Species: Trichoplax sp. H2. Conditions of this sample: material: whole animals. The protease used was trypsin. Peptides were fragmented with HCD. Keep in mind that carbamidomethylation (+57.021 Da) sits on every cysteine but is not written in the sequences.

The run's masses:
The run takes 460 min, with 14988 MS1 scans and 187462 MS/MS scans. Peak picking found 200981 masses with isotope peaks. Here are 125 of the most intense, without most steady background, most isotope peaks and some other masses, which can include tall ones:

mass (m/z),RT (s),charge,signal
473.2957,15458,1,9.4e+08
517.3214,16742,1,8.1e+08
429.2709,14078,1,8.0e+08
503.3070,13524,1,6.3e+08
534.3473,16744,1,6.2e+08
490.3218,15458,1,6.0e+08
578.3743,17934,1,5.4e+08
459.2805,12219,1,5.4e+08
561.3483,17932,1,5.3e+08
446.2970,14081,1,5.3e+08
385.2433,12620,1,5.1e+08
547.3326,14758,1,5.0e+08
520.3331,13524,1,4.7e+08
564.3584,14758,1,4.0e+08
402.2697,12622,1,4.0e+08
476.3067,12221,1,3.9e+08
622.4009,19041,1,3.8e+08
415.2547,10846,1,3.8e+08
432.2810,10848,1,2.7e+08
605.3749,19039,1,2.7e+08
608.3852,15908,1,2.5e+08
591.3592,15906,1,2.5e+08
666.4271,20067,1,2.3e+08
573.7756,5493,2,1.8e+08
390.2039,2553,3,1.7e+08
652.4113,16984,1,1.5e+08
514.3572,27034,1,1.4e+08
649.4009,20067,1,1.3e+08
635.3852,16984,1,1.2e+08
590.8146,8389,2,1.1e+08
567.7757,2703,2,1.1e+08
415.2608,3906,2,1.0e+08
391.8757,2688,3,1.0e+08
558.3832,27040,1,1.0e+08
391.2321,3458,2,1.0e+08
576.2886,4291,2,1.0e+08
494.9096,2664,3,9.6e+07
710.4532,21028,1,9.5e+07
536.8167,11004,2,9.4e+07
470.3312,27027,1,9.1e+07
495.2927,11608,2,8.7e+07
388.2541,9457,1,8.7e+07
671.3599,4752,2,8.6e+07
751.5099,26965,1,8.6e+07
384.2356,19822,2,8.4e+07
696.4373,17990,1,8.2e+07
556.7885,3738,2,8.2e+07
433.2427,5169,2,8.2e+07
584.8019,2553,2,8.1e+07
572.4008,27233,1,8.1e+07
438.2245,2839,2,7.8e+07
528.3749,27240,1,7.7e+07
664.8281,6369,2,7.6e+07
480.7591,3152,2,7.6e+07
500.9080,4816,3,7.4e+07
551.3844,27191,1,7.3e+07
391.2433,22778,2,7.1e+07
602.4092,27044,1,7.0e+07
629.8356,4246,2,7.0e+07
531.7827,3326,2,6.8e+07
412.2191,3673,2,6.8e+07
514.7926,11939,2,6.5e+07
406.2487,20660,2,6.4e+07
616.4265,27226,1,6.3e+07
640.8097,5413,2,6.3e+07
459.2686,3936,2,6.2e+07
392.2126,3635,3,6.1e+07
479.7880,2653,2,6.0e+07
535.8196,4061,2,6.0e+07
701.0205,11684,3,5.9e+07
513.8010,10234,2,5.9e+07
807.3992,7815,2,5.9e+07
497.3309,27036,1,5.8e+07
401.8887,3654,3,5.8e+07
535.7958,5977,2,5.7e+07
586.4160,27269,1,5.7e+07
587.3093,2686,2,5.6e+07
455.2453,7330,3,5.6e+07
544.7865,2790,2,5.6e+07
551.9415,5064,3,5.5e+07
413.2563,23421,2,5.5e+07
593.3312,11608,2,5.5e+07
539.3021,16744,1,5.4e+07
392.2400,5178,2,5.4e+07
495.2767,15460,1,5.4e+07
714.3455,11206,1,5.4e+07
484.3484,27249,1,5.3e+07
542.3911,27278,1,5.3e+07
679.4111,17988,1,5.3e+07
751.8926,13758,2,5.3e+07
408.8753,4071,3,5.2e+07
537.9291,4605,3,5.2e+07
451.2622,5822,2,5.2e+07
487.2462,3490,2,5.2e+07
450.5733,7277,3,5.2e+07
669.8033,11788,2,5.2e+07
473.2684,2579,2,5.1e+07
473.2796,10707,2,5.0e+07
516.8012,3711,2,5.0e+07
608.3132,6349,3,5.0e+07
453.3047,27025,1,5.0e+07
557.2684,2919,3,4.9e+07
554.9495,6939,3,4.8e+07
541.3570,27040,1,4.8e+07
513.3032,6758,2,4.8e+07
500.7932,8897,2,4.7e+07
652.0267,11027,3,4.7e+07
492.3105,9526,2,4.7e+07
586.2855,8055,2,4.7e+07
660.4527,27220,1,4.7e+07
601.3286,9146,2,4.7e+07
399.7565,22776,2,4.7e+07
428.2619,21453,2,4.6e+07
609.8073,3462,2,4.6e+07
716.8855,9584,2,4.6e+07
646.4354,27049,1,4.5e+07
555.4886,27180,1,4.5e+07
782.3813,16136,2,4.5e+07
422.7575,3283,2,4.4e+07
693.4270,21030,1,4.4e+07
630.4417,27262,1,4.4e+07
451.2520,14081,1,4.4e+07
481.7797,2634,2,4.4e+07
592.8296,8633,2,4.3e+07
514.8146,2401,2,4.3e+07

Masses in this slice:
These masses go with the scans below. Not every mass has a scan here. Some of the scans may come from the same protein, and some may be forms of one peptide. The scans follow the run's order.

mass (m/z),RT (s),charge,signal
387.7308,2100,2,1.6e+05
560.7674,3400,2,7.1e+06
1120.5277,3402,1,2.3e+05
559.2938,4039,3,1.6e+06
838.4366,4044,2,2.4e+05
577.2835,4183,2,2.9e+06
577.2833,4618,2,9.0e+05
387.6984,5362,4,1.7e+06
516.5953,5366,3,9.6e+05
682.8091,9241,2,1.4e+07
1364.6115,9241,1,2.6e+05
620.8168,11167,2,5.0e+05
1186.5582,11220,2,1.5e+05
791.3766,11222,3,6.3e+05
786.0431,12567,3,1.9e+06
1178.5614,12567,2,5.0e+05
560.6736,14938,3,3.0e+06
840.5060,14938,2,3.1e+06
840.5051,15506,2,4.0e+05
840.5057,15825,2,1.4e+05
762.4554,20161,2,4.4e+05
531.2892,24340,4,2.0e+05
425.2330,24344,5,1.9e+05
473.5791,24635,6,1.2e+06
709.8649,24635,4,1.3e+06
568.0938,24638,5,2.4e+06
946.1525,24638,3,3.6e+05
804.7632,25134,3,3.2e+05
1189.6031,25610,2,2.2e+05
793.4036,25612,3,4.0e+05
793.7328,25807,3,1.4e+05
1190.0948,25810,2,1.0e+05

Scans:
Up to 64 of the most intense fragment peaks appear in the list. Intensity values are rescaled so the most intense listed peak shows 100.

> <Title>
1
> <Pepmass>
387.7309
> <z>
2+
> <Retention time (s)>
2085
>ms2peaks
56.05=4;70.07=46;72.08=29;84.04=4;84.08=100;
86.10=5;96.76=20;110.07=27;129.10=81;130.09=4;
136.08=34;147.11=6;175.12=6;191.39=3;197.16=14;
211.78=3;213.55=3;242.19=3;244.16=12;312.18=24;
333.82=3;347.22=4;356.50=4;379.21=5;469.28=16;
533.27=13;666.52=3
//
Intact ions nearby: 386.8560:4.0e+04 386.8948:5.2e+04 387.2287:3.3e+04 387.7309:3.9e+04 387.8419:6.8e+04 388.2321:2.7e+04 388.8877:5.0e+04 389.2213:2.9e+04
Sequence: KIAAM(ox)PK (confidence 0.95)
Protein: Adenosine kinase (TRIADDRAFT_50549, B3S1W1, Trichoplax adhaerens)
Peak assignments: 70.07 -> immonium P; 84.08 -> immonium K-NH3; 86.10 -> immonium L/I; 129.10 -> y_1-H2O; 130.09 -> y_1-NH3; 147.11 -> y_1; 242.19 -> b_2; 244.16 -> y_2; 379.21 -> precursor-NH3++; 469.28 -> y_5-CH4SO; 533.27 -> y_5

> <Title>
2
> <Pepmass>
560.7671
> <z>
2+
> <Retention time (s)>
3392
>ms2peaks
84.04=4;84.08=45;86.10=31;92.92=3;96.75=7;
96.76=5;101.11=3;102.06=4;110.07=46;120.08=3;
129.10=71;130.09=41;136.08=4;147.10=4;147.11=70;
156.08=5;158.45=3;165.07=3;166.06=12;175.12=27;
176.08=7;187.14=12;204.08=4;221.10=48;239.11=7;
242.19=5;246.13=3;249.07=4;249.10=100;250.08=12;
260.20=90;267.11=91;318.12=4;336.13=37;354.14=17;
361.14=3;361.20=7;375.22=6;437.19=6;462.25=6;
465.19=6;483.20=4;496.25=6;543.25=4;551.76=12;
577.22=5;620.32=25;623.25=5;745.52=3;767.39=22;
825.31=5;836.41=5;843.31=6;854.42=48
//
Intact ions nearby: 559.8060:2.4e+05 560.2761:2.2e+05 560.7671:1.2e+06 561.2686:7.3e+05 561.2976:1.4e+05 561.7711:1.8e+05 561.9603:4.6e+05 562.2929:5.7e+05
Sequence: EHSFGTSDLK (confidence 0.99)
Protein: Adenosine kinase (TRIADDRAFT_50549, B3S1W1, Trichoplax adhaerens)
Peak assignments: 84.04 -> immonium E-H2O; 84.08 -> immonium K-NH3; 86.10 -> immonium L/I; 101.11 -> immonium K; 102.06 -> a_1; 110.07 -> immonium H; 120.08 -> immonium F; 129.10 -> y_1-H2O; 130.09 -> y_1-NH3; 147.11 -> y_1; 239.11 -> a_2; 242.19 -> y_2-H2O; 249.10 -> b_2-H2O; 260.20 -> y_2; 267.11 -> b_2; 336.13 -> b_3-H2O; 354.14 -> b_3; 361.14 -> int GTSD; 375.22 -> y_3; 462.25 -> y_4; 483.20 -> b_4-H2O; 496.25 -> y_9++; 551.76 -> precursor-H2O++; 620.32 -> y_6; 767.39 -> y_7; 836.41 -> y_8-H2O; 854.42 -> y_8

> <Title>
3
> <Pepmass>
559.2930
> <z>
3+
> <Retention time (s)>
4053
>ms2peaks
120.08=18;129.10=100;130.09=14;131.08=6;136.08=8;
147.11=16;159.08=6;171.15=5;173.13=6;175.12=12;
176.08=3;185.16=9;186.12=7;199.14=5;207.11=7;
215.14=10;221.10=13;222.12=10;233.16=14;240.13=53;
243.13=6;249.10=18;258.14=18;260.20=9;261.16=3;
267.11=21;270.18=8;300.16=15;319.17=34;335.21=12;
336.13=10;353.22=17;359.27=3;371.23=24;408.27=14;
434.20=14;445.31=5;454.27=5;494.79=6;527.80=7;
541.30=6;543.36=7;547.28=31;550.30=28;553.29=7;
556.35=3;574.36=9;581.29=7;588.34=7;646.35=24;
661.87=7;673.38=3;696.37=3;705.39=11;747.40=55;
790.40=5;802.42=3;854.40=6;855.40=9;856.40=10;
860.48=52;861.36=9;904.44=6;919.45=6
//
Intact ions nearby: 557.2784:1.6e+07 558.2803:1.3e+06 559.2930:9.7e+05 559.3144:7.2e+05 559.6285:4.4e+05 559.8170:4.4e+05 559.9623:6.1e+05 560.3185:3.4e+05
Sequence: EHSFGTSDLKEIGKK (confidence 0.99)
Protein: Adenosine kinase (TRIADDRAFT_50549, B3S1W1, Trichoplax adhaerens)
Peak assignments: 120.08 -> immonium F; 129.10 -> y_1-H2O; 130.09 -> y_1-NH3; 147.11 -> y_1; 249.10 -> b_2-H2O; 267.11 -> b_2; 336.13 -> b_3-H2O; 408.27 -> y_7++; 445.31 -> y_4; 553.29 -> precursor-H2O+++; 556.35 -> y_5-H2O; 574.36 -> y_5; 588.34 -> y_11++; 661.87 -> y_12++; 696.37 -> y_13-H2O++; 705.39 -> y_13++
Another precursor seems to contribute: EKLTVIDGSR, charge 2, m/z 559.31; its peaks: 175.12 -> y_1; 258.14 -> b_2; 319.17 -> y_3; 371.23 -> b_3; 434.20 -> y_4; 547.28 -> y_5; 646.35 -> y_6; 747.40 -> y_7; 860.48 -> y_8

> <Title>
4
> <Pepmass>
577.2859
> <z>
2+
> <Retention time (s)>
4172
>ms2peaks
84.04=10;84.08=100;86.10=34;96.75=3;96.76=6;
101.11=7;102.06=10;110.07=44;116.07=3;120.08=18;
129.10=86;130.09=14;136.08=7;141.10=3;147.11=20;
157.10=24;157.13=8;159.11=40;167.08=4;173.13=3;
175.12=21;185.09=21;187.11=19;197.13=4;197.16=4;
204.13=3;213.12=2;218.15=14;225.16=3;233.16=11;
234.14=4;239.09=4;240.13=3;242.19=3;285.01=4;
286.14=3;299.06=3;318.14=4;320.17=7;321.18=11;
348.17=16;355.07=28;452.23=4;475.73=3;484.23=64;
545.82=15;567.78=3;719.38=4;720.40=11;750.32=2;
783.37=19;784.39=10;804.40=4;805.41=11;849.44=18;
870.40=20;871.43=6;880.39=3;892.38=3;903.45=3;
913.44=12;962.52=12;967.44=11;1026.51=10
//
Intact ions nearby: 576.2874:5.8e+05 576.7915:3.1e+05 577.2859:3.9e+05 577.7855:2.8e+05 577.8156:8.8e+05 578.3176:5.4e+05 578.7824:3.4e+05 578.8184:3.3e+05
Sequence: VSPSSMM(ox)TVAK (confidence 0.50); else VSPSSM(ox)MTVAK (confidence 0.50)
Protein: Adenosine kinase (TRIADDRAFT_50549, B3S1W1, Trichoplax adhaerens)
Peak assignments for the first candidate: 84.08 -> immonium K-NH3; 101.11 -> immonium K; 129.10 -> y_1-H2O; 130.09 -> y_1-NH3; 147.11 -> y_1; 159.11 -> a_2; 187.11 -> b_2; 218.15 -> y_2; 452.23 -> y_9-CH4SO++; 484.23 -> y_9++; 719.38 -> y_7-CH4SO; 783.37 -> y_7; 870.40 -> y_8

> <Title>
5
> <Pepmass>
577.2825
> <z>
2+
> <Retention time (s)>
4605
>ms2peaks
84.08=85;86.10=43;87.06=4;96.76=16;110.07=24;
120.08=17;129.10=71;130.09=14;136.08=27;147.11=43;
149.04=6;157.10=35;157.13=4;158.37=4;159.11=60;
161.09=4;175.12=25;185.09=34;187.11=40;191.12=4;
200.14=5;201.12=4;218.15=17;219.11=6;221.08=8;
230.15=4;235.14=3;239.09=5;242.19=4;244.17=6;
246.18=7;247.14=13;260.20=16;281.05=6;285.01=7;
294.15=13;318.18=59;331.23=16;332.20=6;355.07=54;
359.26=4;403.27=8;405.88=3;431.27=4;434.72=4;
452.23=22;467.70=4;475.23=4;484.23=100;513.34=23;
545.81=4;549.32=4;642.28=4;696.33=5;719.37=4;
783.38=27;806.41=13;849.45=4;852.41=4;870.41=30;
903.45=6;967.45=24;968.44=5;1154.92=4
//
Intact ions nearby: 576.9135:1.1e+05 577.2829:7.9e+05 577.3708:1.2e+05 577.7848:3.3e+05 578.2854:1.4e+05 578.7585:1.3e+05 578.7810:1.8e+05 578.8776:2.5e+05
Sequence: VSPSSMM(ox)TVAK (confidence 0.55); else VSPSSM(ox)MTVAK (confidence 0.45)
Protein: Adenosine kinase (TRIADDRAFT_50549, B3S1W1, Trichoplax adhaerens)
Peak assignments for the first candidate: 84.08 -> immonium K-NH3; 129.10 -> y_1-H2O; 130.09 -> y_1-NH3; 147.11 -> y_1; 159.11 -> a_2; 187.11 -> b_2; 200.14 -> y_2-H2O; 201.12 -> y_2-NH3; 218.15 -> y_2; 452.23 -> y_9-CH4SO++; 475.23 -> y_9-H2O++; 484.23 -> y_9++; 696.33 -> y_6; 719.37 -> y_7-CH4SO; 783.38 -> y_7; 806.41 -> y_8-CH4SO; 852.41 -> y_8-H2O; 870.41 -> y_8; 967.45 -> y_9

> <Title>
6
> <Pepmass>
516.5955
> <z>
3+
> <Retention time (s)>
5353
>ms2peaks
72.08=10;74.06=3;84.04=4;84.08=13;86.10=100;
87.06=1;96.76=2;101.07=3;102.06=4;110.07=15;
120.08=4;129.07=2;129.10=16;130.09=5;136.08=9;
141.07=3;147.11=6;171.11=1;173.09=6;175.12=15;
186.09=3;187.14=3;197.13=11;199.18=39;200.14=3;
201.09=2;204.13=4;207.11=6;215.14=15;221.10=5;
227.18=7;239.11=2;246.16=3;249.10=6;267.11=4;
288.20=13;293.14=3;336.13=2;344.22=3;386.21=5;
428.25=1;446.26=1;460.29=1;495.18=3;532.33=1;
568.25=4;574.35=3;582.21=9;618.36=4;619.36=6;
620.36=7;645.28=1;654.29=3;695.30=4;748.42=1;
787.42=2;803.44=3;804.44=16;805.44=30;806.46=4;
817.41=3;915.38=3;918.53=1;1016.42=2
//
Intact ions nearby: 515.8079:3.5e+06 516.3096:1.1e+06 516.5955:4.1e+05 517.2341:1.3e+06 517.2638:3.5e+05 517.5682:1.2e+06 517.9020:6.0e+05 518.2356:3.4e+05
Compared with scan 3, the neutral mass is about 128.09 Da lighter. Recurring here: that scan's b_2 and y_1. Shifted by that mass, divided by the ion's charge: that scan's y_5 to 446.26 (y_4 here), y_7++ to 344.22 (y_6++ here).
Sequence: EHSFGTSDLKEIGK (confidence 0.90)
Protein: Adenosine kinase (TRIADDRAFT_50549, B3S1W1, Trichoplax adhaerens)
Peak assignments: 74.06 -> y_1++; 84.04 -> immonium E-H2O; 84.08 -> immonium K-NH3; 86.10 -> immonium L/I; 102.06 -> a_1; 110.07 -> immonium H; 120.08 -> immonium F; 129.10 -> y_1-H2O; 130.09 -> y_1-NH3; 147.11 -> y_1; 204.13 -> y_2; 239.11 -> a_2; 249.10 -> b_2-H2O; 267.11 -> b_2; 336.13 -> b_3-H2O; 344.22 -> y_6++; 428.25 -> y_4-H2O; 446.26 -> y_4; 574.35 -> y_5
Another precursor seems to contribute: ELPGHTGYLSCCR, charge 3, m/z 517.23; its peaks: 175.12 -> y_1; 495.18 -> y_3; 582.21 -> y_4; 695.30 -> y_5; 915.38 -> y_7; 1016.42 -> y_8

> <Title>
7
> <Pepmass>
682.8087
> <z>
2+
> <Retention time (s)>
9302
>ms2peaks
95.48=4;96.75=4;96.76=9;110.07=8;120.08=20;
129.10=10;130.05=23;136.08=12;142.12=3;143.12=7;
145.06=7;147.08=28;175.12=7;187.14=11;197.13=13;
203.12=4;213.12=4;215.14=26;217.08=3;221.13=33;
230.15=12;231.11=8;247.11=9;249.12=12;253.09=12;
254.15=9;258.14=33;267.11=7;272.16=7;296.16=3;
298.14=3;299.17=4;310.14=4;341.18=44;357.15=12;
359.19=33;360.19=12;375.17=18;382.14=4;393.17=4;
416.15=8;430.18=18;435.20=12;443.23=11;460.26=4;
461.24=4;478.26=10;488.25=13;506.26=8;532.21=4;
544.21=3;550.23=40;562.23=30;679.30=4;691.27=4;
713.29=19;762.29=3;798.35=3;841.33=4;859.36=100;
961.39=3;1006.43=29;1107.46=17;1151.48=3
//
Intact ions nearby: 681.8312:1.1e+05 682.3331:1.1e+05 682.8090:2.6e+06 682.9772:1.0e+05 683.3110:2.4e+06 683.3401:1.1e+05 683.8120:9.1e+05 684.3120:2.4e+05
Sequence: SGITFPAEHDYQ (confidence 0.99)
Protein: Adenosine kinase (TRIADDRAFT_50549, B3S1W1, Trichoplax adhaerens)
Peak assignments: 110.07 -> immonium H; 120.08 -> immonium F; 130.05 -> y_1-NH3; 136.08 -> immonium Y; 145.06 -> b_2; 147.08 -> y_1; 187.14 -> int IT-CO; 197.13 -> int IT-H2O; 215.14 -> int IT; 221.13 -> int TF-CO; 230.15 -> a_3; 231.11 -> int TF-H2O; 249.12 -> int TF; 253.09 -> int HD; 254.15 -> int GIT-H2O; 258.14 -> b_3; 267.11 -> int EH; 272.16 -> int GIT; 298.14 -> int PAE; 310.14 -> y_2; 341.18 -> b_4-H2O; 359.19 -> b_4; 382.14 -> int EHD; 416.15 -> int HDY; 430.18 -> y_7++; 435.20 -> int PAEH; 478.26 -> a_5; 488.25 -> b_5-H2O; 506.26 -> b_5; 544.21 -> y_4-H2O; 550.23 -> int PAEHD; 562.23 -> y_4; 691.27 -> y_5; 713.29 -> int PAEHDY; 762.29 -> y_6; 859.36 -> y_7; 1006.43 -> y_8; 1107.46 -> y_9

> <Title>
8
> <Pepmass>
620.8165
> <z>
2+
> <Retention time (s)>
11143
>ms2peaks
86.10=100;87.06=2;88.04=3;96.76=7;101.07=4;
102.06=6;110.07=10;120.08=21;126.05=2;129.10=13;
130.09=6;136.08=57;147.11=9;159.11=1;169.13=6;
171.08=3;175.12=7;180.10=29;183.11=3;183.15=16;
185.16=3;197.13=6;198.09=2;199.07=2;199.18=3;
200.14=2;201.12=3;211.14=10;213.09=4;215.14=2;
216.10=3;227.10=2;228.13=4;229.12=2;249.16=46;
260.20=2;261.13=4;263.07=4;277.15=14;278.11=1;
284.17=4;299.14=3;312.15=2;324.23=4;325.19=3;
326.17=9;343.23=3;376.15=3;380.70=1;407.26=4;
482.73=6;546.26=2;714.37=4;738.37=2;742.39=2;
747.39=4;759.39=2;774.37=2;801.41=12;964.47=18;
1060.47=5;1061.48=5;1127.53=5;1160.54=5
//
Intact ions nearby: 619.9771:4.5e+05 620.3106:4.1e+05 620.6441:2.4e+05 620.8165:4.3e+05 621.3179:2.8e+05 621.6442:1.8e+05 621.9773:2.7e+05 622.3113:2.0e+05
Sequence: IYYSSGYFLK (confidence 0.99)
Protein: Adenosine kinase (TRIADDRAFT_50549, B3S1W1, Trichoplax adhaerens)
Peak assignments: 86.10 -> immonium L/I; 120.08 -> immonium F; 129.10 -> y_1-H2O; 130.09 -> y_1-NH3; 136.08 -> immonium Y; 147.11 -> y_1; 249.16 -> a_2; 260.20 -> y_2; 277.15 -> b_2; 407.26 -> y_3; 714.37 -> y_6; 801.41 -> y_7; 964.47 -> y_8; 1127.53 -> y_9

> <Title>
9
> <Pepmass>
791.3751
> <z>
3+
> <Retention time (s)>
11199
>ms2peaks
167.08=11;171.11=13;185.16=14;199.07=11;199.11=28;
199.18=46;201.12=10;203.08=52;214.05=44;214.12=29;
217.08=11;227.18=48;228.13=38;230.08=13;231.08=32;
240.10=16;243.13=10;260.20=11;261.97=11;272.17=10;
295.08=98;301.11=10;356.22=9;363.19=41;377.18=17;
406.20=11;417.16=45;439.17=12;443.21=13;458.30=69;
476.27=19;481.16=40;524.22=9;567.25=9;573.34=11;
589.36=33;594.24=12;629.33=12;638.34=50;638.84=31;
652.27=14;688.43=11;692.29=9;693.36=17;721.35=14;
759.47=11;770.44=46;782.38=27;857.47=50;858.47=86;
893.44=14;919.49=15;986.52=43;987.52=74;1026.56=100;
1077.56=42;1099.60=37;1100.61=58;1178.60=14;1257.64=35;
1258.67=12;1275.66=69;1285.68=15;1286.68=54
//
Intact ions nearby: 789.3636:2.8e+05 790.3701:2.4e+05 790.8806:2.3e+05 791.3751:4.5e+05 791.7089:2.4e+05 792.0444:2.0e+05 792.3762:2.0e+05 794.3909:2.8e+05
Sequence: VNYM(ox)QTSEQPTGTCAVLLTDK (confidence 0.99)
Protein: Adenosine kinase (TRIADDRAFT_50549, B3S1W1, Trichoplax adhaerens)
Peak assignments: 214.12 -> b_2; 363.19 -> y_3; 377.18 -> b_3; 476.27 -> y_4; 524.22 -> b_4; 589.36 -> y_5; 629.33 -> y_12-H2O++; 638.34 -> y_12++; 652.27 -> b_5; 688.43 -> y_6; 693.36 -> y_13-H2O++; 759.47 -> y_7; 919.49 -> y_8; 1077.56 -> y_10; 1178.60 -> y_11; 1257.64 -> y_12-H2O; 1275.66 -> y_12
Another precursor seems to contribute: M(ox)M(ox)WLESPTNPTLK, charge 2, m/z 790.38; its peaks: 260.20 -> y_2; 295.08 -> b_2; 458.30 -> y_4; 481.16 -> b_3; 594.24 -> b_4; 770.44 -> y_7; 857.47 -> y_8; 986.52 -> y_9; 1099.60 -> y_10; 1285.68 -> y_11

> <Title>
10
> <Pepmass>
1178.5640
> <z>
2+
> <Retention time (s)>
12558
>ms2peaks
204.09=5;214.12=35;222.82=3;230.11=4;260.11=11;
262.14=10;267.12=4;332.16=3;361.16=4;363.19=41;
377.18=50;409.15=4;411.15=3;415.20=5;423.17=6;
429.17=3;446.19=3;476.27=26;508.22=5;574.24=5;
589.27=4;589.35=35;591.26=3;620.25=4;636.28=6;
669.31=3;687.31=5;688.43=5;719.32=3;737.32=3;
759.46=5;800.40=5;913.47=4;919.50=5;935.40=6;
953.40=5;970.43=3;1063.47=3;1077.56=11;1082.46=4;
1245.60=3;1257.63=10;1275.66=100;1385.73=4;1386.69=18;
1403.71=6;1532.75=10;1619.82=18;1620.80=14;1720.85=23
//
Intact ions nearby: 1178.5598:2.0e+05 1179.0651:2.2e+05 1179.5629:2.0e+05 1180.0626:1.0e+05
Against scan 9, the neutral mass is about 15.99 Da lighter. Shared peaks include scan 9's y_3, y_4, y_5, y_6, y_7, y_8, y_10 and y_12. Moved by the same mass: that scan's b_4 to 508.22, b_5 to 636.28.
Sequence: VNYMQTSEQPTGTCAVLLTDK (confidence 0.99)
Protein: Adenosine kinase (TRIADDRAFT_50549, B3S1W1, Trichoplax adhaerens)
Peak assignments: 214.12 -> b_2; 230.11 -> int QT; 260.11 -> int MQ; 262.14 -> y_2; 361.16 -> int MQT; 363.19 -> y_3; 377.18 -> b_3; 409.15 -> int NYM; 423.17 -> int YMQ; 446.19 -> int QTSE; 476.27 -> y_4; 508.22 -> b_4; 589.35 -> y_5; 636.28 -> b_5; 688.43 -> y_6; 719.32 -> b_6-H2O; 737.32 -> b_6; 759.46 -> y_7; 919.50 -> y_8; 935.40 -> b_8-H2O; 953.40 -> b_8; 1063.47 -> b_9-H2O; 1077.56 -> y_10; 1257.63 -> y_12-H2O; 1275.66 -> y_12; 1385.73 -> y_13-H2O; 1386.69 -> y_13-NH3; 1403.71 -> y_13; 1532.75 -> y_14; 1619.82 -> y_15; 1720.85 -> y_16

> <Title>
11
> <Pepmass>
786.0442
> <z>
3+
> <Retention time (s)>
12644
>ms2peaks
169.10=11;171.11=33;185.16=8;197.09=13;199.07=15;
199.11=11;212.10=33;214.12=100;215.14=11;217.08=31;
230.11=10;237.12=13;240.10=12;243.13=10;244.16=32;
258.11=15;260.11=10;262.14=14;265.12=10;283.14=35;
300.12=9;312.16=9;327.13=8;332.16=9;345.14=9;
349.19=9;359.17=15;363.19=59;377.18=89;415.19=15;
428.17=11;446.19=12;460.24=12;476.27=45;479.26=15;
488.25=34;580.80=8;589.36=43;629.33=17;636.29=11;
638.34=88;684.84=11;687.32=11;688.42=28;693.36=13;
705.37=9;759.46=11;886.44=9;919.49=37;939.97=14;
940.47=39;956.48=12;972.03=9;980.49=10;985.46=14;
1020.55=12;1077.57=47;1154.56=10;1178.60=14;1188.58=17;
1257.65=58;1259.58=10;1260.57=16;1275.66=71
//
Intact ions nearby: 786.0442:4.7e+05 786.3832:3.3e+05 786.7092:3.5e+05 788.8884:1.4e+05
The same neutral mass as scan 10, at another charge. The peaks in common include that scan's y_3, y_4, y_5, y_6, y_7, y_8, y_10 and y_12.
Sequence: VNYMQTSEQPTGTCAVLLTDK (confidence 0.99)
Protein: Adenosine kinase (TRIADDRAFT_50549, B3S1W1, Trichoplax adhaerens)
Peak assignments: 171.11 -> int AV; 197.09 -> b_2-NH3; 199.07 -> int SE-H2O; 199.11 -> int PT; 212.10 -> int QT-H2O; 214.12 -> b_2; 215.14 -> int LT; 217.08 -> int SE; 230.11 -> int QT; 240.10 -> int EQ-H2O; 258.11 -> int EQ; 260.11 -> int MQ; 262.14 -> y_2; 327.13 -> int SEQ-H2O; 345.14 -> int SEQ; 349.19 -> a_3; 359.17 -> b_3-H2O; 363.19 -> y_3; 377.18 -> b_3; 446.19 -> int QTSE; 460.24 -> y_8++; 476.27 -> y_4; 580.80 -> y_11-H2O++; 589.36 -> y_5; 629.33 -> y_12-H2O++; 636.29 -> b_5; 638.34 -> y_12++; 688.42 -> y_6; 693.36 -> y_13-H2O++; 759.46 -> y_7; 919.49 -> y_8; 1020.55 -> y_9; 1077.57 -> y_10; 1178.60 -> y_11; 1257.65 -> y_12-H2O; 1275.66 -> y_12

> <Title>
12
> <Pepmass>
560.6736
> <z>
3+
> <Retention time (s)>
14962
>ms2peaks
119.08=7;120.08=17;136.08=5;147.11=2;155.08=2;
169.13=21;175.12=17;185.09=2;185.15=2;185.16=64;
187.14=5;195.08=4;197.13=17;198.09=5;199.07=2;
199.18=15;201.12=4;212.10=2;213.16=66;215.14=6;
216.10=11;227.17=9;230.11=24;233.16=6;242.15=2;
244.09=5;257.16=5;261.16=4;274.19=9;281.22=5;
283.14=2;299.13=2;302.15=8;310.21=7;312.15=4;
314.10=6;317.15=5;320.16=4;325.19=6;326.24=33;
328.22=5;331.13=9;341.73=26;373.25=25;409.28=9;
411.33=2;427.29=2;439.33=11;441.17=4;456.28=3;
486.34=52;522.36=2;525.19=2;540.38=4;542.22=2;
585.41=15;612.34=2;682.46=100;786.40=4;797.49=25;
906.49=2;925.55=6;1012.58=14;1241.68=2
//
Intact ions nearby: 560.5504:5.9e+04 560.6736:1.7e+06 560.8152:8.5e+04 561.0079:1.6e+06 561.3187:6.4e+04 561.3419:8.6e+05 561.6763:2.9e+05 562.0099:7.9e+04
Sequence: IVIITQSQDPVIVVR (confidence 0.99)
Protein: Adenosine kinase (TRIADDRAFT_50549, B3S1W1, Trichoplax adhaerens)
Peak assignments: 169.13 -> int PV-CO; 175.12 -> y_1; 185.16 -> a_2; 187.14 -> int IT-CO; 197.13 -> int PV; 198.09 -> int QS-H2O; 199.18 -> int II-CO; 212.10 -> int TQ-H2O; 213.16 -> b_2; 215.14 -> int IT; 216.10 -> int QS; 227.17 -> int II; 230.11 -> int TQ; 244.09 -> int QD; 257.16 -> y_2-NH3; 274.19 -> y_2; 299.13 -> int TQS-H2O; 310.21 -> int PVI; 312.15 -> int DPV; 317.15 -> int TQS; 326.24 -> b_3; 328.22 -> int IIT; 331.13 -> int SQD; 341.73 -> y_6++; 373.25 -> y_3; 409.28 -> int PVIV; 411.33 -> a_4; 427.29 -> int VIIT; 439.33 -> b_4; 456.28 -> int IITQ; 486.34 -> y_4; 522.36 -> b_5-H2O; 540.38 -> b_5; 585.41 -> y_5; 612.34 -> y_11-H2O++; 682.46 -> y_6; 797.49 -> y_7; 925.55 -> y_8; 1012.58 -> y_9; 1241.68 -> y_11

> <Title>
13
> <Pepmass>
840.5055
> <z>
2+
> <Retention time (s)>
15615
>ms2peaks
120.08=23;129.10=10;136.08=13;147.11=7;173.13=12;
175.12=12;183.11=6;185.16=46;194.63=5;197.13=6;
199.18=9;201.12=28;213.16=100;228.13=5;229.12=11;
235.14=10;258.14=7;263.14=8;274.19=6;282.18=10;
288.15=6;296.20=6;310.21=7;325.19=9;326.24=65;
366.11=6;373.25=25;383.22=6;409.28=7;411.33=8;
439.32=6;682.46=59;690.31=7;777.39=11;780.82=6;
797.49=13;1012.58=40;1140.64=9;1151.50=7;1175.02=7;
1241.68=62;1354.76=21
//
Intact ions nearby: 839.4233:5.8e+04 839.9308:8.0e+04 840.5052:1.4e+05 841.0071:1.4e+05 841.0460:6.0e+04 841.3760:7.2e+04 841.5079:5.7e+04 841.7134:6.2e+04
Same neutral mass as scan 12, at another charge, but 11 min later. Recurring here: scan 12's b_4, y_1, y_2, y_3, y_6, y_7, y_9 and y_11.
Sequence: IVIITQSQDPVIVVR (confidence 0.99)
Protein: Adenosine kinase (TRIADDRAFT_50549, B3S1W1, Trichoplax adhaerens)
Peak assignments: 175.12 -> y_1; 185.16 -> a_2; 197.13 -> int PV; 213.16 -> b_2; 274.19 -> y_2; 310.21 -> int PVI; 326.24 -> b_3; 373.25 -> y_3; 409.28 -> int PVIV; 411.33 -> a_4; 439.32 -> b_4; 682.46 -> y_6; 797.49 -> y_7; 1012.58 -> y_9; 1140.64 -> y_10; 1241.68 -> y_11; 1354.76 -> y_12

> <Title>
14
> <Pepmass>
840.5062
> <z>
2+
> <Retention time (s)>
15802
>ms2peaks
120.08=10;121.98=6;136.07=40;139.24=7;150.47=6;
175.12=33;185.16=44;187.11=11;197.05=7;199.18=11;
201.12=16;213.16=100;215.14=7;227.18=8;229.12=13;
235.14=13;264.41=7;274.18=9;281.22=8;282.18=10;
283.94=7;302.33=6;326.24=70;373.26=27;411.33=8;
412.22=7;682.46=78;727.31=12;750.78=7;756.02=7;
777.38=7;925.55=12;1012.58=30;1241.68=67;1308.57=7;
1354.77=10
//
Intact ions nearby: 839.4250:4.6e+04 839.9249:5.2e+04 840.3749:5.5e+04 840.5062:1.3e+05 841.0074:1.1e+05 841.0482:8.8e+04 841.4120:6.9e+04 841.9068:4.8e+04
The same neutral mass as scan 12, in a different charge state, but 14 min later. Recurring here: scan 12's b_3, y_1, y_2, y_3, y_6, y_8, y_9 and y_11.
Sequence: IVIITQSQDPVIVVR (confidence 0.99)
Protein: Adenosine kinase (TRIADDRAFT_50549, B3S1W1, Trichoplax adhaerens)
Peak assignments: 175.12 -> y_1; 185.16 -> a_2; 199.18 -> int II-CO; 213.16 -> b_2; 215.14 -> int IT; 227.18 -> int II; 274.18 -> y_2; 326.24 -> b_3; 373.26 -> y_3; 682.46 -> y_6; 925.55 -> y_8; 1012.58 -> y_9; 1241.68 -> y_11; 1354.77 -> y_12

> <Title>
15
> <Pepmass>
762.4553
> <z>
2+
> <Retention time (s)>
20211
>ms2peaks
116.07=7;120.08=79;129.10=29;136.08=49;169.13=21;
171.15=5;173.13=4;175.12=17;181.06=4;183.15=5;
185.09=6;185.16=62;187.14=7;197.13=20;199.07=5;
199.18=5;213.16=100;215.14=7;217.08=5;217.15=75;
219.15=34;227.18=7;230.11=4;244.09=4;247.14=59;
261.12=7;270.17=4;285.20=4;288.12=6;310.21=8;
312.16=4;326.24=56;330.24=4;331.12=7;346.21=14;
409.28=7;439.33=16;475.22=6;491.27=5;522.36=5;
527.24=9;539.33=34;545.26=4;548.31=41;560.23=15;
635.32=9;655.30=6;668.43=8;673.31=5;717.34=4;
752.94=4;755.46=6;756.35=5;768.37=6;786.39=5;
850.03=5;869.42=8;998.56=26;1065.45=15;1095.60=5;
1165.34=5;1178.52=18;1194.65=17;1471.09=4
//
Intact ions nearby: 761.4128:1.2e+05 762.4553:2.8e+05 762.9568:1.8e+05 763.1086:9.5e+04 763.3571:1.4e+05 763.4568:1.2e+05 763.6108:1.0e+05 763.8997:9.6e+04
Against scan 13, the neutral mass is about 156.10 Da lighter. The peaks in common include scan 13's b_2, b_3 and b_4. Moved by the same mass: scan 13's y_3 to 217.15 (y_2 here).
Sequence: IVIITQSQDPVIVV (confidence 0.99)
Protein: Adenosine kinase (TRIADDRAFT_50549, B3S1W1, Trichoplax adhaerens)
Peak assignments: 185.16 -> a_2; 213.16 -> b_2; 217.15 -> y_2; 310.21 -> int PVI; 312.16 -> int DPV; 326.24 -> b_3; 330.24 -> y_3; 331.12 -> int SQD; 409.28 -> int PVIV; 439.33 -> b_4; 522.36 -> b_5-H2O; 668.43 -> b_6; 755.46 -> b_7; 998.56 -> b_9; 1095.60 -> b_10

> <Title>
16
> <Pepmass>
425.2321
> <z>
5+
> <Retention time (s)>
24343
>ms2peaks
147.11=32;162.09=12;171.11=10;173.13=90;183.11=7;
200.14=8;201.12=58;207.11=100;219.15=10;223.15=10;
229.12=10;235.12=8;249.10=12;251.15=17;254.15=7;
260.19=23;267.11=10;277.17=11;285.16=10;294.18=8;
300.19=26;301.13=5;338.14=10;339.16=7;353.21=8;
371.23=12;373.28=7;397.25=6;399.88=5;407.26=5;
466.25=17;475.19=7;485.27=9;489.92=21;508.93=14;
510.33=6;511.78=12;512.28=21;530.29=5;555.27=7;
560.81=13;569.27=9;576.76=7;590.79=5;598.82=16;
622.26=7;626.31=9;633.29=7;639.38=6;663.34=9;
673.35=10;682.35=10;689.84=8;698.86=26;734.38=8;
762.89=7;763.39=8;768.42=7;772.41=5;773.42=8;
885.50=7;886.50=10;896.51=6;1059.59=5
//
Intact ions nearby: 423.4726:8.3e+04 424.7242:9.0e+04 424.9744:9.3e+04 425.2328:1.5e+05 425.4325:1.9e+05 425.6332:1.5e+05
Sequence: SLVANLGAAEHYKEEHLLK (confidence 0.99)
Protein: Adenosine kinase (TRIADDRAFT_50549, B3S1W1, Trichoplax adhaerens)
Peak assignments: 147.11 -> y_1; 171.11 -> int VA; 173.13 -> a_2; 183.11 -> b_2-H2O; 201.12 -> b_2; 223.15 -> int HL-CO; 249.10 -> int EH-H2O; 251.15 -> int HL; 260.19 -> y_2; 267.11 -> int EH; 285.16 -> int VAN; 300.19 -> b_3; 301.13 -> int HY; 338.14 -> int AEH; 353.21 -> b_4-H2O; 371.23 -> b_4; 373.28 -> y_3; 466.25 -> y_11+++; 485.27 -> b_5; 489.92 -> y_12+++; 508.93 -> y_13+++; 510.33 -> y_4; 530.29 -> y_8++; 598.82 -> y_9++; 639.38 -> y_5; 663.34 -> y_10++; 698.86 -> y_11++; 734.38 -> y_12++; 762.89 -> y_13++; 763.39 -> y_13++ 13C; 768.42 -> y_6; 896.51 -> y_7; 1059.59 -> y_8

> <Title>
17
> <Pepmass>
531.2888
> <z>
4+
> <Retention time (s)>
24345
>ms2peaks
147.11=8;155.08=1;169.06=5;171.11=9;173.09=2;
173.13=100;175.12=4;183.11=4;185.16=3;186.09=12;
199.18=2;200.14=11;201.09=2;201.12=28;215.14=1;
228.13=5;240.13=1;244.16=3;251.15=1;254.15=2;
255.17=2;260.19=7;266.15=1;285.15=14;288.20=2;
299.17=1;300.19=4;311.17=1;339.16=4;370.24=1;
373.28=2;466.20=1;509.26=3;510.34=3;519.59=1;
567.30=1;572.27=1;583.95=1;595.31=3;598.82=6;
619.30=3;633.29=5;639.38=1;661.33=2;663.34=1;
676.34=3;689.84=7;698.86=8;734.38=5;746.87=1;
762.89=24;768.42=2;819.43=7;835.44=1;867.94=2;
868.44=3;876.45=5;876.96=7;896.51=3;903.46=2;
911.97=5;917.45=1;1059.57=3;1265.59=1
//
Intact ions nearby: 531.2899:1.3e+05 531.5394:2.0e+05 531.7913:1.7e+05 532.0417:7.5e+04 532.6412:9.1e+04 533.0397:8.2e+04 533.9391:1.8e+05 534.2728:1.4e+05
Same neutral mass as scan 16, at another charge and at about the same time. The peaks in common include that scan's y_6, y_7, y_8, y_9++, y_10++, y_11++, y_12++ and y_13++.
Sequence: SLVANLGAAEHYKEEHLLK (confidence 0.99)
Protein: Adenosine kinase (TRIADDRAFT_50549, B3S1W1, Trichoplax adhaerens)
Peak assignments: 147.11 -> y_1; 171.11 -> int VA; 173.09 -> int AE-CO; 173.13 -> a_2; 183.11 -> b_2-H2O; 186.09 -> int AN; 200.14 -> int NL-CO; 201.09 -> int AE; 201.12 -> b_2; 228.13 -> int NL; 251.15 -> int HL; 260.19 -> y_2; 285.15 -> int VAN; 299.17 -> int ANL; 300.19 -> b_3; 373.28 -> y_3; 510.34 -> y_4; 583.95 -> b_16+++; 598.82 -> y_9++; 639.38 -> y_5; 663.34 -> y_10++; 698.86 -> y_11++; 734.38 -> y_12++; 762.89 -> y_13++; 768.42 -> y_6; 819.43 -> y_14++; 867.94 -> y_15-NH3++; 868.44 -> y_15-NH3++ 13C; 876.45 -> y_15++; 876.96 -> y_15++ 13C; 896.51 -> y_7; 903.46 -> y_16-NH3++; 911.97 -> y_16++; 1059.57 -> y_8

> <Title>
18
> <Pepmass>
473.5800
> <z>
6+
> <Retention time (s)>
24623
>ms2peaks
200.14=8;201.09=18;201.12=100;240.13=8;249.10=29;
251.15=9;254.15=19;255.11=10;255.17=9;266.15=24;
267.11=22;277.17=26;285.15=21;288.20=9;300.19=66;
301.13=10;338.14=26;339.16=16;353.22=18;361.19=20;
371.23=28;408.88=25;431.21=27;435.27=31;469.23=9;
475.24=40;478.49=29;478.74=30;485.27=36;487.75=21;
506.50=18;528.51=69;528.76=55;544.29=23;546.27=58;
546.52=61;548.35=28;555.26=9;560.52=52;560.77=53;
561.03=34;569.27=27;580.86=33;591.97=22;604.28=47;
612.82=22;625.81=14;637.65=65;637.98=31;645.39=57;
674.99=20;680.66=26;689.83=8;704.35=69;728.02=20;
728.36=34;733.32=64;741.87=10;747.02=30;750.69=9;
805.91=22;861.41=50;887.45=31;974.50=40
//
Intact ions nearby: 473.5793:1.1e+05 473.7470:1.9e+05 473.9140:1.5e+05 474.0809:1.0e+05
Compared with scan 17, this peptide measures about 714.31 Da heavier. The peaks in common include scan 17's b_2 and b_3. Moved by the same mass: scan 17's y_1 to 861.41 (y_6 here), y_2 to 974.50 (y_7 here).
Sequence: SLVANLGAAEHYKEEHLLKEENWR (confidence 0.99)
Protein: Adenosine kinase (TRIADDRAFT_50549, B3S1W1, Trichoplax adhaerens)
Peak assignments: 201.09 -> int AE; 201.12 -> b_2; 249.10 -> int EH-H2O; 251.15 -> int HL; 267.11 -> int EH; 285.15 -> int VAN; 300.19 -> b_3; 301.13 -> int HY; 338.14 -> int AEH; 353.22 -> b_4-H2O; 361.19 -> y_2; 371.23 -> b_4; 408.88 -> y_9+++; 431.21 -> y_6++; 475.24 -> y_3; 485.27 -> b_5; 487.75 -> y_7++; 544.29 -> y_8++; 591.97 -> y_13+++; 604.28 -> y_4; 612.82 -> y_9++; 637.65 -> y_14+++; 680.66 -> y_15+++; 704.35 -> y_16+++; 728.02 -> y_17+++; 728.36 -> y_17+++ 13C; 733.32 -> y_5; 741.87 -> y_11++; 747.02 -> y_18+++; 805.91 -> y_12++; 861.41 -> y_6; 887.45 -> y_13++; 974.50 -> y_7

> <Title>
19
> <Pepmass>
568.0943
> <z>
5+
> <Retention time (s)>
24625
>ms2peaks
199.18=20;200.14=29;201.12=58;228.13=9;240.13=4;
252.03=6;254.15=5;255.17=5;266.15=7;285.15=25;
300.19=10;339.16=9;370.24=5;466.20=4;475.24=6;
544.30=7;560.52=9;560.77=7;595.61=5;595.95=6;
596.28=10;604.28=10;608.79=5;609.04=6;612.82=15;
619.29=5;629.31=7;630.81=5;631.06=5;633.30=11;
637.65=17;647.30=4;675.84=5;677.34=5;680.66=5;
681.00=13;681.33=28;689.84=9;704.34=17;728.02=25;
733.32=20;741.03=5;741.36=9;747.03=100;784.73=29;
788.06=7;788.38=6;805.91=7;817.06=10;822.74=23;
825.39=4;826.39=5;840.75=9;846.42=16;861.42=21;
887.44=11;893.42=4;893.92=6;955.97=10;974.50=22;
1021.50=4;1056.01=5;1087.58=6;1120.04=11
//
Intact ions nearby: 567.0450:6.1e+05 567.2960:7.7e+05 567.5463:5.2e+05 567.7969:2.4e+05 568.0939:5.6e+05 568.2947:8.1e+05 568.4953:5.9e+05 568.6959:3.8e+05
Same neutral mass as scan 18, at another charge and at about the same time. Recurring here: scan 18's y_9++, y_12++, y_13++, y_14+++, y_15+++, y_16+++, y_17+++ and y_18+++.
Sequence: SLVANLGAAEHYKEEHLLKEENWR (confidence 0.99)
Protein: Adenosine kinase (TRIADDRAFT_50549, B3S1W1, Trichoplax adhaerens)
Peak assignments: 200.14 -> int NL-CO; 201.12 -> b_2; 228.13 -> int NL; 285.15 -> int VAN; 300.19 -> b_3; 475.24 -> y_3; 544.30 -> y_8++; 604.28 -> y_4; 612.82 -> y_9++; 637.65 -> y_14+++; 677.34 -> y_10++; 680.66 -> y_15+++; 704.34 -> y_16+++; 728.02 -> y_17+++; 733.32 -> y_5; 747.03 -> y_18+++; 784.73 -> y_19+++; 805.91 -> y_12++; 822.74 -> y_20+++; 846.42 -> y_21+++; 861.42 -> y_6; 887.44 -> y_13++; 955.97 -> y_14++; 974.50 -> y_7; 1056.01 -> y_16++; 1087.58 -> y_8; 1120.04 -> y_18++

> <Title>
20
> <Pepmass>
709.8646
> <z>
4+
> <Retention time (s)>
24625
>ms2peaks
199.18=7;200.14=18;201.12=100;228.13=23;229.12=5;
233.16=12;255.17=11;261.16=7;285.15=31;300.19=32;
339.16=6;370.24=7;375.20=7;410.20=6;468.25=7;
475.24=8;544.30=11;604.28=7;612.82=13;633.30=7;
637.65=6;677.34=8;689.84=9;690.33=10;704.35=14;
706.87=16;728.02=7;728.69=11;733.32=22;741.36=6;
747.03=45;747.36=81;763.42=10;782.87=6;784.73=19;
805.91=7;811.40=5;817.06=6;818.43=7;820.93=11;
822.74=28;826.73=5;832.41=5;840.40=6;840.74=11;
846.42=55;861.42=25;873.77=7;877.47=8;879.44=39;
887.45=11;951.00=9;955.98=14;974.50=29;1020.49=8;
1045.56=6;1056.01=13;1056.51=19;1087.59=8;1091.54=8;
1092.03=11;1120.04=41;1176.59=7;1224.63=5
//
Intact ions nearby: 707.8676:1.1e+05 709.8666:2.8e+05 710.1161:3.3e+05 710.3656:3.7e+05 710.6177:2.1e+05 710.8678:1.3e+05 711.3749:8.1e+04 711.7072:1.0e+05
Same neutral mass as scan 19, at another charge and at about the same time. The peaks in common include that scan's y_16++, y_16+++, y_17+++, y_18++, y_18+++, y_19+++, y_20+++ and y_21+++.
Sequence: SLVANLGAAEHYKEEHLLKEENWR (confidence 0.99)
Protein: Adenosine kinase (TRIADDRAFT_50549, B3S1W1, Trichoplax adhaerens)
Peak assignments: 200.14 -> int NL-CO; 201.12 -> b_2; 228.13 -> int NL; 285.15 -> int VAN; 300.19 -> b_3; 475.24 -> y_3; 544.30 -> y_8++; 604.28 -> y_4; 612.82 -> y_9++; 637.65 -> y_14+++; 677.34 -> y_10++; 704.35 -> y_16+++; 728.02 -> y_17+++; 733.32 -> y_5; 747.03 -> y_18+++; 747.36 -> y_18+++ 13C; 784.73 -> y_19+++; 805.91 -> y_12++; 822.74 -> y_20+++; 846.42 -> y_21+++; 861.42 -> y_6; 879.44 -> y_22+++; 887.45 -> y_13++; 955.98 -> y_14++; 974.50 -> y_7; 1020.49 -> y_15++; 1056.01 -> y_16++; 1056.51 -> y_16++ 13C; 1120.04 -> y_18++; 1176.59 -> y_19++

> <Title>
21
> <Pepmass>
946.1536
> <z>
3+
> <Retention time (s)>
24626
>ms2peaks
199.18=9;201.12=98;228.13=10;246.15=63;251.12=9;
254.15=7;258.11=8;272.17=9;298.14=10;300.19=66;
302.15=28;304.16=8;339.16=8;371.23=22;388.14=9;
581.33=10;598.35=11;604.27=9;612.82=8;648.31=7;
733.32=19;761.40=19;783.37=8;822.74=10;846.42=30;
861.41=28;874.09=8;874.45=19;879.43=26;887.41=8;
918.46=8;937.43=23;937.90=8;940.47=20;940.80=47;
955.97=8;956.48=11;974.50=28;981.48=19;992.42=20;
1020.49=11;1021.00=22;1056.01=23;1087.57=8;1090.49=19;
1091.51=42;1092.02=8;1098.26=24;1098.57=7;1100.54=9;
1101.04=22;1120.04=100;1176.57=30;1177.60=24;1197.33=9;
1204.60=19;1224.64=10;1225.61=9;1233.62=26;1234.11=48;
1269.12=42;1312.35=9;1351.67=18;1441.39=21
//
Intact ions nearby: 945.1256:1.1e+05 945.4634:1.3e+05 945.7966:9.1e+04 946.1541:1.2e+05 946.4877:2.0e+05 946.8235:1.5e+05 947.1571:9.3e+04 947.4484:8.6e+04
Same neutral mass as scan 18, in a different charge state and at about the same time. Recurring here: scan 18's b_2, b_3, b_4, y_4, y_5, y_6, y_7 and y_9++.
Sequence: SLVANLGAAEHYKEEHLLKEENWR (confidence 0.99)
Protein: Adenosine kinase (TRIADDRAFT_50549, B3S1W1, Trichoplax adhaerens)
Peak assignments: 201.12 -> b_2; 228.13 -> int NL; 300.19 -> b_3; 371.23 -> b_4; 581.33 -> b_6-NH3; 598.35 -> b_6; 604.27 -> y_4; 612.82 -> y_9++; 733.32 -> y_5; 846.42 -> y_21+++; 861.41 -> y_6; 879.43 -> y_22+++; 940.47 -> precursor-NH3+++; 940.80 -> precursor-NH3+++ 13C; 955.97 -> y_14++; 956.48 -> y_7-H2O; 974.50 -> y_7; 1020.49 -> y_15++; 1021.00 -> y_15++ 13C; 1056.01 -> y_16++; 1087.57 -> y_8; 1120.04 -> y_18++; 1176.57 -> y_19++; 1224.64 -> y_9; 1233.62 -> y_20++; 1234.11 -> y_20++ 13C; 1269.12 -> y_21++

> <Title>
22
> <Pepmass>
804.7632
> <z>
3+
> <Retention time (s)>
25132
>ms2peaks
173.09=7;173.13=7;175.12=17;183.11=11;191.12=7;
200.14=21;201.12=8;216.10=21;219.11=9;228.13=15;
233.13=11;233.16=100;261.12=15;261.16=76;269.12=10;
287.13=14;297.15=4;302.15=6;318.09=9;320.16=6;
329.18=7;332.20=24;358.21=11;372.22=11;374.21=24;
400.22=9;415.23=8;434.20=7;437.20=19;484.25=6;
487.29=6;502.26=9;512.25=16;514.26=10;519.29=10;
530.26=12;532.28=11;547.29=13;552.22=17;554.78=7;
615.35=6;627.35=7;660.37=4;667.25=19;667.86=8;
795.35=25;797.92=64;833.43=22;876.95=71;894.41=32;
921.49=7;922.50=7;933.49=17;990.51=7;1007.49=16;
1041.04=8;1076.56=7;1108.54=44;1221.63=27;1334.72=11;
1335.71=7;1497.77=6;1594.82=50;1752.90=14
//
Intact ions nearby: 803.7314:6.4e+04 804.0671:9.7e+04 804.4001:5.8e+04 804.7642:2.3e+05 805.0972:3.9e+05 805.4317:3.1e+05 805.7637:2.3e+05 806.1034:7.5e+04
Sequence: IFATNISAPYLITLVKDDMMR (confidence 0.99)
Protein: Adenosine kinase (TRIADDRAFT_50549, B3S1W1, Trichoplax adhaerens)
Peak assignments: 173.09 -> int AT; 173.13 -> int IS-CO; 175.12 -> y_1; 183.11 -> int IS-H2O; 191.12 -> int FA-CO; 200.14 -> int NI-CO; 201.12 -> int IS; 216.10 -> int TN; 219.11 -> int FA; 228.13 -> int NI; 233.13 -> int PY-CO; 233.16 -> a_2; 261.12 -> int PY; 261.16 -> b_2; 269.12 -> int ATN-H2O; 287.13 -> int ATN; 302.15 -> int FAT-H2O; 320.16 -> int FAT; 329.18 -> int TNI; 332.20 -> b_3; 374.21 -> int PYL; 400.22 -> int ATNI; 415.23 -> b_4-H2O; 434.20 -> int FATN; 437.20 -> y_3; 519.29 -> a_5; 530.26 -> b_5-NH3; 547.29 -> b_5; 552.22 -> y_4; 554.78 -> y_9++; 660.37 -> b_6; 667.25 -> y_5; 667.86 -> y_11++; 795.35 -> y_6; 797.92 -> y_13++; 833.43 -> y_14++; 876.95 -> y_15++; 894.41 -> y_7; 933.49 -> y_16++; 990.51 -> y_17++; 1007.49 -> y_8; 1041.04 -> y_18++; 1076.56 -> y_19++; 1108.54 -> y_9; 1221.63 -> y_10; 1497.77 -> y_12; 1594.82 -> y_13; 1752.90 -> y_15

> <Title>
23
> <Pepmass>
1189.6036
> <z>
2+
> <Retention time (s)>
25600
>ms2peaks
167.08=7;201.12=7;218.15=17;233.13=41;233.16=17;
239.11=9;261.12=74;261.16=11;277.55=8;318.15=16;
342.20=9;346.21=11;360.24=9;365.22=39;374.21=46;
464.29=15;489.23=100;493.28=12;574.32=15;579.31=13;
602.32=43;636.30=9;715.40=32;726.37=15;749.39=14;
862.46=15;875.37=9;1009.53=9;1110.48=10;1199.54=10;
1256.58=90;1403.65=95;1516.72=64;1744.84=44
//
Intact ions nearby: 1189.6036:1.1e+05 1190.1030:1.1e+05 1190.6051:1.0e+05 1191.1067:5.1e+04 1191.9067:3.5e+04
Sequence: IFPYIDILFGNETEFDVFAK (confidence 0.99)
Protein: Adenosine kinase (TRIADDRAFT_50549, B3S1W1, Trichoplax adhaerens)
Peak assignments: 201.12 -> y_2-NH3; 218.15 -> y_2; 233.13 -> int PY-CO; 233.16 -> a_2; 261.12 -> int PY; 261.16 -> b_2; 342.20 -> int IDI; 365.22 -> y_3; 374.21 -> int PYI; 464.29 -> y_4; 489.23 -> int PYID; 579.31 -> y_5; 602.32 -> int PYIDI; 715.40 -> int PYIDIL; 726.37 -> y_6; 749.39 -> b_6; 862.46 -> b_7; 1199.54 -> y_10; 1256.58 -> y_11; 1403.65 -> y_12; 1516.72 -> y_13; 1744.84 -> y_15

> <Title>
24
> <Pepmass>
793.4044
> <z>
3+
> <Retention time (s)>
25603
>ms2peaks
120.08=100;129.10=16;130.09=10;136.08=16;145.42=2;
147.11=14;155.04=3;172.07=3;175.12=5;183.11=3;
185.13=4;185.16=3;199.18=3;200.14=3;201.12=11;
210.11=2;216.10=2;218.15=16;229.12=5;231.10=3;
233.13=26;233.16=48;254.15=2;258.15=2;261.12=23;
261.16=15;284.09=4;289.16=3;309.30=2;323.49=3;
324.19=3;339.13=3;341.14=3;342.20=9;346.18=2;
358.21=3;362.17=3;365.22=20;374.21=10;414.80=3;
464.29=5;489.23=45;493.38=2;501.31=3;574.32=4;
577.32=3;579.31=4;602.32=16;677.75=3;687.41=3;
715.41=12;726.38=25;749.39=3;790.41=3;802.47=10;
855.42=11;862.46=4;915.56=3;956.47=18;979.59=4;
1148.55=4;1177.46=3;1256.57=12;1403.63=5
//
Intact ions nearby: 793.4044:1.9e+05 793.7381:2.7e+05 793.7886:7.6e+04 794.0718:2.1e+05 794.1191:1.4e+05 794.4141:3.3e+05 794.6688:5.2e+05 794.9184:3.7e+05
Same neutral mass as scan 23, in a different charge state and at about the same time. The peaks in common include scan 23's b_7, y_2, y_3, y_4, y_5, y_6, y_11 and y_12.
Sequence: IFPYIDILFGNETEFDVFAK (confidence 0.99)
Protein: Adenosine kinase (TRIADDRAFT_50549, B3S1W1, Trichoplax adhaerens)
Peak assignments: 120.08 -> immonium F; 129.10 -> y_1-H2O; 130.09 -> y_1-NH3; 136.08 -> immonium Y; 147.11 -> y_1; 172.07 -> int GN; 183.11 -> y_3++; 200.14 -> y_2-H2O; 201.12 -> y_2-NH3; 218.15 -> y_2; 229.12 -> int ID; 231.10 -> int ET; 233.13 -> int PY-CO; 233.16 -> a_2; 261.12 -> int PY; 261.16 -> b_2; 342.20 -> int IDI; 358.21 -> b_3; 362.17 -> int FDV; 365.22 -> y_3; 374.21 -> int PYI; 464.29 -> y_4; 489.23 -> int PYID; 579.31 -> y_5; 602.32 -> int PYIDI; 726.38 -> y_6; 749.39 -> b_6; 855.42 -> y_7; 862.46 -> b_7; 956.47 -> y_8; 1256.57 -> y_11; 1403.63 -> y_12

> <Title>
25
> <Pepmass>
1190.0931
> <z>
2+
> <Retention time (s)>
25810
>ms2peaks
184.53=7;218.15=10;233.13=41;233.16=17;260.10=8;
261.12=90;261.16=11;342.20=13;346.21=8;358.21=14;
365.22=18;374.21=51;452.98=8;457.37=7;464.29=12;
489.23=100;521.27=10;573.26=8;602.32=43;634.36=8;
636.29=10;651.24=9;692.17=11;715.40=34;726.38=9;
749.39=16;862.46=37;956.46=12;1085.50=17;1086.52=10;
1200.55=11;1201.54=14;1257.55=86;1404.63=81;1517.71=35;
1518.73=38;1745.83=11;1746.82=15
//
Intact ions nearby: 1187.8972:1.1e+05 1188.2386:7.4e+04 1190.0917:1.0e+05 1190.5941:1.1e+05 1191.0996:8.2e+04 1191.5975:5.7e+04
Compared with scan 23, this peptide measures about 0.98 Da heavier. The peaks in common include that scan's b_2, b_6, b_7, y_2, y_3, y_4 and y_6. Moved by the same mass: scan 23's y_11 to 1257.55, y_12 to 1404.63, y_13 to 1517.71, y_15 to 1745.83.
Sequence: IFPYIDILFGN(deam)ETEFDVFAK (confidence 0.98)
Protein: Adenosine kinase (TRIADDRAFT_50549, B3S1W1, Trichoplax adhaerens)
Peak assignments: 218.15 -> y_2; 233.13 -> int PY-CO; 233.16 -> a_2; 261.12 -> int PY; 261.16 -> b_2; 342.20 -> int IDI; 358.21 -> b_3; 365.22 -> y_3; 374.21 -> int PYI; 464.29 -> y_4; 489.23 -> int PYID; 521.27 -> b_4; 634.36 -> b_5; 715.40 -> int PYIDIL; 726.38 -> y_6; 749.39 -> b_6; 862.46 -> b_7; 956.46 -> y_8; 1085.50 -> y_9; 1200.55 -> y_10; 1201.54 -> y_10 13C; 1257.55 -> y_11; 1404.63 -> y_12; 1517.71 -> y_13; 1745.83 -> y_15

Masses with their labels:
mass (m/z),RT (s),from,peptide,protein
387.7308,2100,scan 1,KIAAM(ox)PK,Adenosine kinase (B3S1W1)
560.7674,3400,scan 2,EHSFGTSDLK,Adenosine kinase (B3S1W1)
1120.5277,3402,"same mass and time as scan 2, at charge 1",EHSFGTSDLK,Adenosine kinase (B3S1W1)
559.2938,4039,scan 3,EHSFGTSDLKEIGKK,Adenosine kinase (B3S1W1)
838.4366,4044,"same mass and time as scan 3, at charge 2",EHSFGTSDLKEIGKK,Adenosine kinase (B3S1W1)
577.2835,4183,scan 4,VSPSSMM(ox)TVAK (site uncertain),Adenosine kinase (B3S1W1)
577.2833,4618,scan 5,VSPSSMM(ox)TVAK (site uncertain),Adenosine kinase (B3S1W1)
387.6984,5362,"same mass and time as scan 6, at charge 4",EHSFGTSDLKEIGK,Adenosine kinase (B3S1W1)
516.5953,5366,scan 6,EHSFGTSDLKEIGK,Adenosine kinase (B3S1W1)
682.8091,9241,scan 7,SGITFPAEHDYQ,Adenosine kinase (B3S1W1)
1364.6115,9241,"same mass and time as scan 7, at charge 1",SGITFPAEHDYQ,Adenosine kinase (B3S1W1)
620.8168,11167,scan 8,IYYSSGYFLK,Adenosine kinase (B3S1W1)
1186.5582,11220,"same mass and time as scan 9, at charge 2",VNYM(ox)QTSEQPTGTCAVLLTDK,Adenosine kinase (B3S1W1)
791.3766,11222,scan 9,VNYM(ox)QTSEQPTGTCAVLLTDK,Adenosine kinase (B3S1W1)
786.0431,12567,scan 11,VNYMQTSEQPTGTCAVLLTDK,Adenosine kinase (B3S1W1)
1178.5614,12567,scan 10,VNYMQTSEQPTGTCAVLLTDK,Adenosine kinase (B3S1W1)
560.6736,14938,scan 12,IVIITQSQDPVIVVR,Adenosine kinase (B3S1W1)
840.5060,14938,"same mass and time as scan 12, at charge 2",IVIITQSQDPVIVVR,Adenosine kinase (B3S1W1)
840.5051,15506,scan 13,IVIITQSQDPVIVVR,Adenosine kinase (B3S1W1)
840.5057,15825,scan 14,IVIITQSQDPVIVVR,Adenosine kinase (B3S1W1)
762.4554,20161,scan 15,IVIITQSQDPVIVV,Adenosine kinase (B3S1W1)
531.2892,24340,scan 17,SLVANLGAAEHYKEEHLLK,Adenosine kinase (B3S1W1)
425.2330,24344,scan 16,SLVANLGAAEHYKEEHLLK,Adenosine kinase (B3S1W1)
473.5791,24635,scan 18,SLVANLGAAEHYKEEHLLKEENWR,Adenosine kinase (B3S1W1)
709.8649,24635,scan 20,SLVANLGAAEHYKEEHLLKEENWR,Adenosine kinase (B3S1W1)
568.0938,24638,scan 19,SLVANLGAAEHYKEEHLLKEENWR,Adenosine kinase (B3S1W1)
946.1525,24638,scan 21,SLVANLGAAEHYKEEHLLKEENWR,Adenosine kinase (B3S1W1)
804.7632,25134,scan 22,IFATNISAPYLITLVKDDMMR,Adenosine kinase (B3S1W1)
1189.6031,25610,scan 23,IFPYIDILFGNETEFDVFAK,Adenosine kinase (B3S1W1)
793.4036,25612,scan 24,IFPYIDILFGNETEFDVFAK,Adenosine kinase (B3S1W1)
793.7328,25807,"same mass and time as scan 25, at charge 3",IFPYIDILFGN(deam)ETEFDVFAK,Adenosine kinase (B3S1W1)
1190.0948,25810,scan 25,IFPYIDILFGN(deam)ETEFDVFAK,Adenosine kinase (B3S1W1)

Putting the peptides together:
- Scans 1, 2, 3, 4, 5, 6, 7, 8, 9, 10, 11, 12, 13, 14, 15, 16, 17, 18, 19, 20, 21, 22, 23, 24 and 25: 14 peptides of Adenosine kinase (TRIADDRAFT_50549, B3S1W1, Trichoplax adhaerens). These scans cover residues 111-131, 134-157, 164-184, 192-253, 261-275 and 334-345 of its 345 residues.